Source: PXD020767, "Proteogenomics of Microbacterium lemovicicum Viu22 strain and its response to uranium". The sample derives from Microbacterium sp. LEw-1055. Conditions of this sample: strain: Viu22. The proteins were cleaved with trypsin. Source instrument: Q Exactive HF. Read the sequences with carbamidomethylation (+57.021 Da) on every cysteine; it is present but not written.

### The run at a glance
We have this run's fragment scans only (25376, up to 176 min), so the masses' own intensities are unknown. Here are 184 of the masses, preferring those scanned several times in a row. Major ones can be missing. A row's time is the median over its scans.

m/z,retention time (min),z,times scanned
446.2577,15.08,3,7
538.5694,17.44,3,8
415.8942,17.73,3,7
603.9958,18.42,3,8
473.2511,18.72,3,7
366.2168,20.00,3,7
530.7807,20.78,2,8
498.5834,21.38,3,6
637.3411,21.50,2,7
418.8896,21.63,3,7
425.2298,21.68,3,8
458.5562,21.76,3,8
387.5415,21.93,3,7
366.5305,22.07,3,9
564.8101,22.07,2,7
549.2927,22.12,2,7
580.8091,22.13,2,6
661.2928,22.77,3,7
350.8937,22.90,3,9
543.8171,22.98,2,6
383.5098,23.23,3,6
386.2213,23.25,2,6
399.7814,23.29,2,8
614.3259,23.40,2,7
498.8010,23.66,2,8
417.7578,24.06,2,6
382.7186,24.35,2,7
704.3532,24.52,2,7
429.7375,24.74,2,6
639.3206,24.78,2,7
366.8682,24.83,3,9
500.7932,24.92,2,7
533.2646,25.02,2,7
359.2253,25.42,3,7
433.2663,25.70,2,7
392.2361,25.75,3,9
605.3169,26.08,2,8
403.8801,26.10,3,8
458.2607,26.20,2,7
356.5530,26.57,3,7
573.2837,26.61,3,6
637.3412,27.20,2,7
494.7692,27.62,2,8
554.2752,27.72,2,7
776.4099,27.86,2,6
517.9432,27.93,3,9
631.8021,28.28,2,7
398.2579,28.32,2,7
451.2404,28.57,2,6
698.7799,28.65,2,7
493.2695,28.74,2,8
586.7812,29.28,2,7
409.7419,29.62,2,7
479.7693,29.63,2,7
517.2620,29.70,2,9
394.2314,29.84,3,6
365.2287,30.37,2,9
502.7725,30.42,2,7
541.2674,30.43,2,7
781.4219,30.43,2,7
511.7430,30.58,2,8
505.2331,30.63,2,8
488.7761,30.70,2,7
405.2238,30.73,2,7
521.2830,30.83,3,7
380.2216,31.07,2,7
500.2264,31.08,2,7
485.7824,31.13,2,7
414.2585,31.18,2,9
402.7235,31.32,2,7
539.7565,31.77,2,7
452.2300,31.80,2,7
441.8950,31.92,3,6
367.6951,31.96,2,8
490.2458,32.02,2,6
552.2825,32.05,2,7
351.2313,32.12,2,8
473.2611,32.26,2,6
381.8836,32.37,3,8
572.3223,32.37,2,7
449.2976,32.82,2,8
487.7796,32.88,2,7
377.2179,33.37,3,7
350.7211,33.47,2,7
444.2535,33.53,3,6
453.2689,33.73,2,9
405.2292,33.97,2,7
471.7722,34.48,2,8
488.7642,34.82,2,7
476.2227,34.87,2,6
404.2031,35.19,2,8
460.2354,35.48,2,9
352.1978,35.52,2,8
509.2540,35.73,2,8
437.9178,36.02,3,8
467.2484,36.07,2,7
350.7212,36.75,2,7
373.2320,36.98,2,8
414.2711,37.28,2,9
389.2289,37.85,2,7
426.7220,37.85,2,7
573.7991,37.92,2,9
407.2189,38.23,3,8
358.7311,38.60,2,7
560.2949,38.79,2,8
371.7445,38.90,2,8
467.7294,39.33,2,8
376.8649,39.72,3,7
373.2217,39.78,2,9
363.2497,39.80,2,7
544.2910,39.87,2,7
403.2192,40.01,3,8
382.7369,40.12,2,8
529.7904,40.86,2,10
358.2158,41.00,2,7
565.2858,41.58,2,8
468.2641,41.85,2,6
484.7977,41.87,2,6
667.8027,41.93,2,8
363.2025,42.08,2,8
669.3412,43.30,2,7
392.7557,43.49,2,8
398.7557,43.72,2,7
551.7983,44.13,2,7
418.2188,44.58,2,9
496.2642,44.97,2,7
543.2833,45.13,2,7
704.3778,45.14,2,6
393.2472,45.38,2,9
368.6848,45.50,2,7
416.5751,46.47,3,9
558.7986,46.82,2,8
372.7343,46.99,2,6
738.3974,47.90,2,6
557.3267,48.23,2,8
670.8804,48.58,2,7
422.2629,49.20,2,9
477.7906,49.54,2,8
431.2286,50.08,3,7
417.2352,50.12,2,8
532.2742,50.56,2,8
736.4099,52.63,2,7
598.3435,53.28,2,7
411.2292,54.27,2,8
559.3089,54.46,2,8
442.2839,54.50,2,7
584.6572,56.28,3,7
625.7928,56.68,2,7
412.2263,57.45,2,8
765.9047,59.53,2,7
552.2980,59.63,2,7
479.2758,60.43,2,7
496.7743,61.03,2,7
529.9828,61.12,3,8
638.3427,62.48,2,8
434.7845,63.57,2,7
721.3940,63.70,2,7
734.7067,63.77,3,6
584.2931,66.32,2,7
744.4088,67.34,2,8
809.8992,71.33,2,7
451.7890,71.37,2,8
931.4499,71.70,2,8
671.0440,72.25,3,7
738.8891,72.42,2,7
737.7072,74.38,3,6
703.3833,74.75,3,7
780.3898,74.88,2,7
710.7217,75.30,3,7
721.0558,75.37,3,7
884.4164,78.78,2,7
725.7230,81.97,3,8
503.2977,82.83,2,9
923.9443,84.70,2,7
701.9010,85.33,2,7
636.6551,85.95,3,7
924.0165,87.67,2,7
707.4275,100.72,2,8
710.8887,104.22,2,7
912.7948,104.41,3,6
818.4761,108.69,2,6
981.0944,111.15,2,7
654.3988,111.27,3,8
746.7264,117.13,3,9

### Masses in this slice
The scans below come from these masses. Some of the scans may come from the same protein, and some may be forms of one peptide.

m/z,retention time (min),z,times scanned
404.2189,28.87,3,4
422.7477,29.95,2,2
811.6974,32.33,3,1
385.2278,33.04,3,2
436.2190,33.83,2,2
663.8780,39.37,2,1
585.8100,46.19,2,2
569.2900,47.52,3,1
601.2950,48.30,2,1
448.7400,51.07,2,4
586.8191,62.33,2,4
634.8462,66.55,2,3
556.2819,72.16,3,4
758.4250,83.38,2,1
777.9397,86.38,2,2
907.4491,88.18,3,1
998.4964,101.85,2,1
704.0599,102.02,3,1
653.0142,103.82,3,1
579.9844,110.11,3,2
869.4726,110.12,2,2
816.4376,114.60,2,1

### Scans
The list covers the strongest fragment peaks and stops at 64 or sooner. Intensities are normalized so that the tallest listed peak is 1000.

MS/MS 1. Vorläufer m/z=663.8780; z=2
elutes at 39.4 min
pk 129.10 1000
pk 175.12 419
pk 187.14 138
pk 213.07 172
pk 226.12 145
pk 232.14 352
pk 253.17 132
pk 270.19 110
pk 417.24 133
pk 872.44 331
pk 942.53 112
Fragment annotation: y1 +R (175.12); y2 +G (232.14); y9 (942.53); b2 +IR (270.19); b2-NH3 (253.17)
Rank 1: IRDAVALVQEGR
Match confidence: very likely, 90%

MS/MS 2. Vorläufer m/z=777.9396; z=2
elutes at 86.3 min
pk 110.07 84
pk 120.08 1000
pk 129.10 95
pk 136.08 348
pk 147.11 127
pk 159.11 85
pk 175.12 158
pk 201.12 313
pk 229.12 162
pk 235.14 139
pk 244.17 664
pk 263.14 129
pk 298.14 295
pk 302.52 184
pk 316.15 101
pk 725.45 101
Fragment annotation: y1 +K (147.11); y2 +P (244.17); y7 (725.45); b2 +VE (229.12); b3 +S (316.15); y1-H2O (129.10); b3-H2O (298.14); a2 (201.12)
Rank 1: VESVSQSLASLPIPK
Match confidence: very likely, 90%

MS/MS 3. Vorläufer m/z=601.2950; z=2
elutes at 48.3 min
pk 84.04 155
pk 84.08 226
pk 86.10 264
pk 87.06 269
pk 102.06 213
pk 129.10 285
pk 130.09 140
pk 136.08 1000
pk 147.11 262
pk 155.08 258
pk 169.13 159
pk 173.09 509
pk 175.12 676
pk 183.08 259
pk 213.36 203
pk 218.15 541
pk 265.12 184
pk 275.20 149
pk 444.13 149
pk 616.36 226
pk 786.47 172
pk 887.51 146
Fragment annotation: nothing assigned
Rank 1: no reliable match

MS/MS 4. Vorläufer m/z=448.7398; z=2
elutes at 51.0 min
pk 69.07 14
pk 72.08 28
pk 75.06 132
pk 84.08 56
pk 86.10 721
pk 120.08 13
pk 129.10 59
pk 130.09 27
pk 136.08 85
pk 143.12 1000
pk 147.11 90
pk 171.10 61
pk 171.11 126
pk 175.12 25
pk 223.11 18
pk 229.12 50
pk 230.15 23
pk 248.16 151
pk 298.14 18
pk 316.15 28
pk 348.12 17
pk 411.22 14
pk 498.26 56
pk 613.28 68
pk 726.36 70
Fragment annotation: y1 +K (147.11); y2 +T (248.16); y3 +Y (411.22); y4 +S (498.26); y5 +D (613.28); y6 +L (726.36); b2 +GI (171.11); y1-H2O (129.10); y1-NH3 (130.09); y2-H2O (230.15); y5-H2O^2 (298.14); a2 (143.12); internal LD (229.12); internal LDS (316.15); immonium K-NH3 (84.08); immonium L/I (86.10); immonium Y (136.08)
Rank 1: GILDSYTK
Match confidence: near certain, 99%
From: 2-methylcitrate dehydratase (MTE01_30210, A0A4Y3QNQ6, Microbacterium testaceum)

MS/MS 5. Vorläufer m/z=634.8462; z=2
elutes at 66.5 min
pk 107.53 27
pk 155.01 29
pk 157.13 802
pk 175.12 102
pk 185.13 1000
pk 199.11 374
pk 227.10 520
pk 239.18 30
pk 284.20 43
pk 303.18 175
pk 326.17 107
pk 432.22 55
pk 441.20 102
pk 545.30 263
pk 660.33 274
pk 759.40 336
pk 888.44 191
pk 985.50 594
Fragment annotation: y1 +R (175.12); y3 +AG (303.18); y4 +E (432.22); y5 +I (545.30); y6 +D (660.33); y7 +V (759.40); y8 +E (888.44); y9 +P (985.50); b2 +AI (185.13); b3 +V (284.20); a2 (157.13); internal PE-CO (199.11); internal PE (227.10); internal VPE (326.17); internal PEVD (441.20)
Rank 1: AIVPEVDIEAGR
Match confidence: near certain, 99%

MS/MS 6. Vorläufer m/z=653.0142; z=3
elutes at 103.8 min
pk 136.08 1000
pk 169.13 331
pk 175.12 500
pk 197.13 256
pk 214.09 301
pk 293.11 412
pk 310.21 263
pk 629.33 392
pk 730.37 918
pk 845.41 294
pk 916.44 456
Fragment annotation: y1 +R (175.12); y5 (629.33); y6 +T (730.37); y7 +D (845.41); y8 +A (916.44); b2 +YE (293.11); internal VP-CO (169.13); internal VP (197.13); internal PVL (310.21); immonium Y (136.08)
Rank 1: YEVPVLAGIVADTPEEVR
Match confidence: very likely, 90%

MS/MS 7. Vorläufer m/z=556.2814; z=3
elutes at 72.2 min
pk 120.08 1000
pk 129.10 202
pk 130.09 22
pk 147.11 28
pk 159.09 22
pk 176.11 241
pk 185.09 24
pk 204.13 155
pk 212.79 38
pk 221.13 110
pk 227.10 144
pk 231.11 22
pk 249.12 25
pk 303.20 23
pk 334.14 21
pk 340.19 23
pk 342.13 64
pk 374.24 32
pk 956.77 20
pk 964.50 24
Fragment annotation: y1 +K (147.11); y2 +G (204.13); y3 +V (303.20); y4 +A (374.24); y9 (964.50); b2 +FT (249.12); y1-H2O (129.10); y1-NH3 (130.09); b2-H2O (231.11); a2 (221.13); internal PE (227.10); internal DPE (342.13); immonium F (120.08)
Rank 1: FTDPEIKEAFDAVGK
Match confidence: very likely, 90%

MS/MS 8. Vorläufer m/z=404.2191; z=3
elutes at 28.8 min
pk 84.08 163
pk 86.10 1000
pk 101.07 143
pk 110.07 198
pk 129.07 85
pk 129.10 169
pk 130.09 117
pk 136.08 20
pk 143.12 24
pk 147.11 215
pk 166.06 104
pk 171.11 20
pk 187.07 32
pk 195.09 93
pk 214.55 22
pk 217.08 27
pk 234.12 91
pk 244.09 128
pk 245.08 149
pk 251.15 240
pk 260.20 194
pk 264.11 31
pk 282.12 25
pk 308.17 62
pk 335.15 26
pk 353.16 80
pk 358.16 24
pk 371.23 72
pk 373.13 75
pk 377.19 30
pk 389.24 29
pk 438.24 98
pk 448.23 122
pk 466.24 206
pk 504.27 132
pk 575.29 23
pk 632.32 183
Fragment annotation: y1 +K (147.11); y2 +L (260.20); y3 +E (389.24); y4 +D (504.27); y6 +GA (632.32); b2 +IH (251.15); b3 +G (308.17); b5 +SA (466.24); y1-H2O (129.10); y1-NH3 (130.09); y3-H2O (371.23); b4-H2O (377.19); b5-H2O (448.23); a5 (438.24); internal GA-CO (101.07); internal GA (129.07); internal LG-CO (143.12); internal LG (171.11); internal AD (187.07); internal HG (195.09); internal DE-CO (217.08); internal GAD (244.09); internal DE (245.08); internal HGS-H2O (264.11); internal HGS (282.12); internal HGSA (353.16); internal DEL (358.16); internal GADE (373.13); immonium K-NH3 (84.08); immonium L/I (86.10); immonium H (110.07)
Rank 1: IHGSALGADELK
Match confidence: near certain, 99%
From: Transketolase (tktA, A0A4Y3QP12, Microbacterium testaceum)

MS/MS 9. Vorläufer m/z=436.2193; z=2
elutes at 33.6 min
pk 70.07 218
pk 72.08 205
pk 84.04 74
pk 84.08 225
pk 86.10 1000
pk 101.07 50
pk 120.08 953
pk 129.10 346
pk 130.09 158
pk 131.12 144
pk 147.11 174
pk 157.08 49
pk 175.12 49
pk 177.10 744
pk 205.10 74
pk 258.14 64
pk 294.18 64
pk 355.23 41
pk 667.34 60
Fragment annotation: y1 +K (147.11); y2 +F (294.18); y7 (667.34); b2 +GF (205.10); y1-H2O (129.10); y1-NH3 (130.09); a2 (177.10); immonium K-NH3 (84.08); immonium F (120.08)
Rank 1: GFGAGSTFK
Match confidence: very likely, 90%

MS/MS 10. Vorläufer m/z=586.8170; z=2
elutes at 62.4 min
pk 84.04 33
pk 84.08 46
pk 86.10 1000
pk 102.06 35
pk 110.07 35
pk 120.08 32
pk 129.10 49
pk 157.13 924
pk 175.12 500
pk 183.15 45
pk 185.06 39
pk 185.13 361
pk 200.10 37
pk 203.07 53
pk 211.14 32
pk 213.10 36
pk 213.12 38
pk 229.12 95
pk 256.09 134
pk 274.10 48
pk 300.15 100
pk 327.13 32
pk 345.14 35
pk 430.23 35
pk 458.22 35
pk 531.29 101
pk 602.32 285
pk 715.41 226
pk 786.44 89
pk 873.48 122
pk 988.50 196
Fragment annotation: y1 +R (175.12); y4 +QID (531.29); y5 +A (602.32); y6 +L (715.41); y7 +A (786.44); y8 +S (873.48); y9 +D (988.50); b2 +AL (185.13); b3 +D (300.15); b5 +SA (458.22); a2 (157.13); a5 (430.23); internal DS-H2O (185.06); internal AQ (200.10); internal DS (203.07); internal LD (229.12); internal DSA-H2O (256.09); internal DSA (274.10); immonium Q-NH3 (84.04); immonium L/I (86.10)
Rank 1: ALDSALAQIDR
Match confidence: near certain, 99%

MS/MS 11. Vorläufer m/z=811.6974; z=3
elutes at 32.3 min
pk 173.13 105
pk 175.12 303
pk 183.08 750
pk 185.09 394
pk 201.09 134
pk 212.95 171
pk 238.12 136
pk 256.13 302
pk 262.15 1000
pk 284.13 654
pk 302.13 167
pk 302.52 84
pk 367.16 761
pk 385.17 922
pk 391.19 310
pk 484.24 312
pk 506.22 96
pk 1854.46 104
Fragment annotation: y1 +R (175.12); y2 +S (262.15); y3 +E (391.19); y4 +D (506.22); b2 +[+42.0106]-SA (201.09); b3 +T (302.13); b2-H2O (183.08); b3-H2O (284.13); b4-H2O (385.17); b5-H2O (484.24)
Rank 1: [+42.0106]-SATTVTGTSGEDRSDYTRDESR
Match confidence: very likely, 90%

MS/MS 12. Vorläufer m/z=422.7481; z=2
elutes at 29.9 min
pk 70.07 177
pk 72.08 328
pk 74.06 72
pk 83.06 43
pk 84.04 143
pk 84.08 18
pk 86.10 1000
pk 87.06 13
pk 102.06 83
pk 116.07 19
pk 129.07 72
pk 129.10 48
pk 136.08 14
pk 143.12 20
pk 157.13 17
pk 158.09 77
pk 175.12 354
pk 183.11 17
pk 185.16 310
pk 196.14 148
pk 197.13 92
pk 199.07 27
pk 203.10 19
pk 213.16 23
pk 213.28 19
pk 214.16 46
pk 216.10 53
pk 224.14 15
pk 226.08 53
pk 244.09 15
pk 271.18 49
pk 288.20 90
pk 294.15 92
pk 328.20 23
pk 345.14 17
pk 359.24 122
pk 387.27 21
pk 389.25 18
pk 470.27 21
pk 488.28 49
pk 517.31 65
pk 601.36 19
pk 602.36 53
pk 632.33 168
Fragment annotation: y1 +R (175.12); y2 +L (288.20); y3 +A (359.24); y4 +E (488.28); y5 +L (601.36); y1-NH3 (158.09); y2-NH3 (271.18); y4-H2O (470.27); immonium E-H2O (84.04); immonium K-NH3 (84.08); immonium L/I (86.10); immonium E (102.06)
Rank 1: KDLEALR
Match confidence: near certain, 99%
From: Transketolase (tktA, A0A4Y3QP12, Microbacterium testaceum)

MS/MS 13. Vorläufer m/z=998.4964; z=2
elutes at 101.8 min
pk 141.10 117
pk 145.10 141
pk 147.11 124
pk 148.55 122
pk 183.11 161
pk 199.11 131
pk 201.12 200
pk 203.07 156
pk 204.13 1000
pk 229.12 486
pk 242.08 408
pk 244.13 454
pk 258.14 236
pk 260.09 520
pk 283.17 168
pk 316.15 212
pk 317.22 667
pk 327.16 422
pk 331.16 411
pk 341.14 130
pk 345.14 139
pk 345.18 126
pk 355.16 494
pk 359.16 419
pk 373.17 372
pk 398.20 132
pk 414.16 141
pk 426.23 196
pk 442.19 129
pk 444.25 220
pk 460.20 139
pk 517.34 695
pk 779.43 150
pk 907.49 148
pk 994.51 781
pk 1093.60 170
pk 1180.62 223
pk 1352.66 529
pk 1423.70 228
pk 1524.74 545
Fragment annotation: y1 +K (147.11); y2 +G (204.13); y3 +L (317.22); y5 +SL (517.34); y7 +FD (779.43); y9 +GA (907.49); y10 +S (994.51); y11 +V (1093.60); y12 +S (1180.62); y14 +GD (1352.66); y15 +A (1423.70); y16 +T (1524.74); b2 +LD (229.12); b3 +S (316.15); b4 +G (373.17); b4-H2O (355.16); a2 (201.12); internal DS (203.07); internal DSG-H2O (242.08); internal SGV (244.13); internal GVT (258.14); internal DSG (260.09); internal SVSG (331.16); internal TAGD (345.14); internal DSGV (359.16)
Rank 1: LDSGVTAGDSVSGAFDSLLGK
Match confidence: near certain, 99%

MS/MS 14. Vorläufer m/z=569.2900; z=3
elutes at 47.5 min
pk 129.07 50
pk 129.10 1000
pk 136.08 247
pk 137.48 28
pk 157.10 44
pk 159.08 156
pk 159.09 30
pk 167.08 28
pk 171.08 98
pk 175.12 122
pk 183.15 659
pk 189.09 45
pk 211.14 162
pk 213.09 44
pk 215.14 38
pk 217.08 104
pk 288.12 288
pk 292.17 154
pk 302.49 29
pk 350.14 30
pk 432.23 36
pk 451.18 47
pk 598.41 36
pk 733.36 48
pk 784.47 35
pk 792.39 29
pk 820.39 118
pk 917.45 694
Fragment annotation: y1 +R (175.12); y3 +WA (432.23); y6 +TAE (733.36); y7 +S (820.39); y8 +P (917.45); b2 +PL (211.14); a2 (183.15); internal TG (159.08); internal ST-H2O (171.08); internal ST (189.09); internal LT (215.14); internal TGE (288.12); internal YK (292.17); internal TGEY (451.18); immonium Y (136.08); immonium W (159.09)
Rank 1: PLTGEYKPSTAEWAR
Match confidence: very likely, 90%

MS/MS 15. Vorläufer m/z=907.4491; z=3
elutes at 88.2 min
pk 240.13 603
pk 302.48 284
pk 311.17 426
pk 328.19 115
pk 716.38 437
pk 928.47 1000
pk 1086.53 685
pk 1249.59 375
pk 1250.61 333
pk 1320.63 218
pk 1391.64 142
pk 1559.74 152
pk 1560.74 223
Fragment annotation: y5 (716.38); y7 +PD (928.47); y9 +SA (1086.53); y10 +Y (1249.59); y11 +A (1320.63); y14 +PAA (1559.74); internal PAA (240.13); internal PAAA (311.17); y14 M+1 (1560.74)
Rank 1: LAGNSDVLYLDPAAAYSAPDYQIHR
Match confidence: very likely, 90%

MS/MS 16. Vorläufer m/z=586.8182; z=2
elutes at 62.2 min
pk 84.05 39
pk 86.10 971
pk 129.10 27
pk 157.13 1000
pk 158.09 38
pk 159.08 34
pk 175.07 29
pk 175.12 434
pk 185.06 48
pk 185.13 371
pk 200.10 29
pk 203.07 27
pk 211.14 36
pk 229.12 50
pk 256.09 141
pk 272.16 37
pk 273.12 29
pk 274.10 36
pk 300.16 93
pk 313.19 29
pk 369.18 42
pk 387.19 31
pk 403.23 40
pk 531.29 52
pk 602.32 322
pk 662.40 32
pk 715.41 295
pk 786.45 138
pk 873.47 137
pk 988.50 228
The same precursor as scan 10 and at about the same time. The peaks in common include that scan's b3, y1, y4, y5, y6, y7, y8 and y9.
Fragment annotation: y1 +R (175.12); y3 +ID (403.23); y4 +Q (531.29); y5 +A (602.32); y6 +L (715.41); y7 +A (786.45); y8 +S (873.47); y9 +D (988.50); b2 +AL (185.13); b3 +D (300.16); b4 +S (387.19); y1-NH3 (158.09); y2-NH3 (273.12); b4-H2O (369.18); a2 (157.13); a3 (272.16); internal SA (159.08); internal DS-CO (175.07); internal DS-H2O (185.06); internal AQ (200.10); internal DS (203.07); internal LD (229.12); internal DSA-H2O (256.09); internal DSA (274.10); internal LAQ (313.19); immonium Q-NH3 (84.05); immonium L/I (86.10)
Rank 1: ALDSALAQIDR
Match confidence: near certain, 99%

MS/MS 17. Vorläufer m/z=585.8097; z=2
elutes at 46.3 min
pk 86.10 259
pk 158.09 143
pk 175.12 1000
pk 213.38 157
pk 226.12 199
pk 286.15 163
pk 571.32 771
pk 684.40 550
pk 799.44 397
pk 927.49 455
Fragment annotation: y1 +R (175.12); y5 (571.32); y6 +L (684.40); y7 +D (799.44); y9 +GA (927.49); y1-NH3 (158.09); y2-H2O (286.15); b3-H2O (226.12); immonium L/I (86.10)
Rank 1: GSVGADLPAVER
Match confidence: very likely, 90%

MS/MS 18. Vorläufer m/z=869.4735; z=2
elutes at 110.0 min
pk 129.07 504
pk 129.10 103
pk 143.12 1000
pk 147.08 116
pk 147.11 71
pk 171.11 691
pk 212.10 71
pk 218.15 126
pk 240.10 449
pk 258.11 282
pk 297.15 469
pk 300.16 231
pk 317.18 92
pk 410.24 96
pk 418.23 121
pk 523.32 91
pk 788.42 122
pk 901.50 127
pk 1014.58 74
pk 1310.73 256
Fragment annotation: y1 +K (147.11); y2 +A (218.15); y4 +AE (418.23); y8 (788.42); y9 +I (901.50); y10 +L (1014.58); y13 +PAQ (1310.73); b2 +GI (171.11); b3 +E (300.16); y1-H2O (129.10); a2 (143.12); internal EQ-H2O (240.10); internal EQ (258.11); internal QPA (297.15); internal PAQL (410.24); internal PAQLI (523.32)
Rank 1: GIEQPAQLIAEAVAEAK
Match confidence: near certain, 99%

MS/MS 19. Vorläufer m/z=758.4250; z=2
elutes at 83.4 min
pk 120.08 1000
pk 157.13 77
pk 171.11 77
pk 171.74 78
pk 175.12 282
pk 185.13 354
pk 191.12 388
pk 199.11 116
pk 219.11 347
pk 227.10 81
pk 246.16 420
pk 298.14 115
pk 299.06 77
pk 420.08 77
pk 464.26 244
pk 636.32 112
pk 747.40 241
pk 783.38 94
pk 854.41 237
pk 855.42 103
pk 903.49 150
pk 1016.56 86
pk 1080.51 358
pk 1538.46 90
Fragment annotation: y1 +R (175.12); y2 +A (246.16); y7 (747.40); y9 +GV (903.49); y10 +L (1016.56); b2 +LA (185.13); a2 (157.13)
Rank 1: LAVTDLGVTTIADAR
Match confidence: very likely, 90%
Probably co-isolated: FATDPEAFGDAFAR, charge 2, m/z 757.85; its peaks: b2 (219.11); y4 (464.26); y7 (783.38); y8 (854.41); y10 (1080.51)

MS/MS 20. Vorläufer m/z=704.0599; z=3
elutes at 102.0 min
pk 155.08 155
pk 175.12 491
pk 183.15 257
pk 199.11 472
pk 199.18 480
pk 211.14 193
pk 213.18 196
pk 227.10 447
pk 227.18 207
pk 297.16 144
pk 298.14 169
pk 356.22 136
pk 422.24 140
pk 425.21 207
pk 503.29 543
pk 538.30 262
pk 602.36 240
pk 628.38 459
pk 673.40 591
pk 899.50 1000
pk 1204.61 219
Fragment annotation: y1 +R (175.12); y5 (503.29); y6 +V (602.36); y7 +A (673.40); y9 +PE (899.50); internal LP-CO (183.15); internal TP (199.11); internal LL-CO (199.18); internal LP (211.14); internal PE (227.10); internal LL (227.18); internal PAGA (297.16); internal PEA (298.14); internal PAGAQ (425.21); internal PAGAQL (538.30)
Rank 1: AALPAGAQLLGFTPEAVGTAVR
Match confidence: very likely, 90%

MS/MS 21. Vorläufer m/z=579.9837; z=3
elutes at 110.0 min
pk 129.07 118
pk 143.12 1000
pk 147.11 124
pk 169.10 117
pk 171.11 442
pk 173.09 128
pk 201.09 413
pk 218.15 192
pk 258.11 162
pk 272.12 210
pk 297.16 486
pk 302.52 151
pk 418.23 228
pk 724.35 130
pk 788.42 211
Same neutral mass as scan 18, in a different charge state and at about the same time. The peaks in common include that scan's b2, y1, y2, y4 and y8.
Fragment annotation: y1 +K (147.11); y2 +A (218.15); y4 +AE (418.23); y8 (788.42); b2 +GI (171.11); a2 (143.12); internal PA (169.10); internal AE-CO (173.09); internal AE (201.09); internal EQ (258.11); internal AEA (272.12); internal QPA (297.16)
Rank 1: GIEQPAQLIAEAVAEAK
Match confidence: very likely, 90%

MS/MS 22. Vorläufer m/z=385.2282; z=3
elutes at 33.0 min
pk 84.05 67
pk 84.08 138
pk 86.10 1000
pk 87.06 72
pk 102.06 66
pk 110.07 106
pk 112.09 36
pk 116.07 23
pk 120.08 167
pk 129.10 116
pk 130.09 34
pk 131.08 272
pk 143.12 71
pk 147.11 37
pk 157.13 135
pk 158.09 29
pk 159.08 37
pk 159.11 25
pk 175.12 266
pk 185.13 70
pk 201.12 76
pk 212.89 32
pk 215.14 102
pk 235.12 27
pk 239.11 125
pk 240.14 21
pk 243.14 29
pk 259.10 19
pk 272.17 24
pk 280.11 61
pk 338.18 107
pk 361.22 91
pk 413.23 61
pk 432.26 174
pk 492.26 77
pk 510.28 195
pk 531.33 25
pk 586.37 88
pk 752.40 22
Fragment annotation: y1 +R (175.12); y3 +SV (361.22); y4 +A (432.26); y5 +V (531.33); b2 +TH (239.11); b3 +V (338.18); y1-NH3 (158.09); b5-H2O (492.26); internal AS-CO (131.08); internal AS (159.08); internal TI (215.14); immonium L/I (86.10); immonium H (110.07); immonium R-NH3 (112.09)
Rank 1: THVATIVASVR
Match confidence: near certain, 99%

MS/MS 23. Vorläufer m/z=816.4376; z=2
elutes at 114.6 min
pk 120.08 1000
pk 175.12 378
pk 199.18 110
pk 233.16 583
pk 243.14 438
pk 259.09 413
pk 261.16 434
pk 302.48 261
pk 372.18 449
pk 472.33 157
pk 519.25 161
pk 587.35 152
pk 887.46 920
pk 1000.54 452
Fragment annotation: y1 +R (175.12); y4 +LLA (472.33); y5 +D (587.35); y9 (887.46); y10 +I (1000.54); b2 +FL (261.16); b4 +EE (519.25); a2 (233.16); internal LE (243.14); internal EE (259.09); internal LEE (372.18); immonium F (120.08)
Rank 1: FLEELIAGGDDLLAR
Match confidence: near certain, 99%

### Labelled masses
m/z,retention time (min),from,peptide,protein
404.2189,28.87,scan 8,IHGSALGADELK,tktA
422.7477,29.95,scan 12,KDLEALR,tktA
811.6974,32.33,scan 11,[+42.0106]-SATTVTGTSGEDRSDYTRDESR,-
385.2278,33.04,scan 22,THVATIVASVR,-
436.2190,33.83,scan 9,GFGAGSTFK,-
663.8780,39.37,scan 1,IRDAVALVQEGR,-
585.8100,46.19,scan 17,GSVGADLPAVER,-
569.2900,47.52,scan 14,PLTGEYKPSTAEWAR,-
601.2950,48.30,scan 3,not assigned,-
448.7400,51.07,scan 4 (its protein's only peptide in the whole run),GILDSYTK,2-methylcitrate dehydratase (A0A4Y3QNQ6) (rests on one peptide)
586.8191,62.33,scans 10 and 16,ALDSALAQIDR,-
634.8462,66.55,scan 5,AIVPEVDIEAGR,-
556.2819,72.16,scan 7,FTDPEIKEAFDAVGK,-
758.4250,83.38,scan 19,LAVTDLGVTTIADAR,-
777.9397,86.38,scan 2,VESVSQSLASLPIPK,-
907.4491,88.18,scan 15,LAGNSDVLYLDPAAAYSAPDYQIHR,-
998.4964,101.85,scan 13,LDSGVTAGDSVSGAFDSLLGK,-
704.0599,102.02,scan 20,AALPAGAQLLGFTPEAVGTAVR,-
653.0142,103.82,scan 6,YEVPVLAGIVADTPEEVR,-
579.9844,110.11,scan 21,GIEQPAQLIAEAVAEAK,-
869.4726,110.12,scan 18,GIEQPAQLIAEAVAEAK,-
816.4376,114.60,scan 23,FLEELIAGGDDLLAR,-

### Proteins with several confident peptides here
- Scans 8 and 12: 2 peptides of Transketolase (tktA, A0A4Y3QP12, Microbacterium testaceum). These scans cover residues 91-97 and 275-286 of its 699 residues.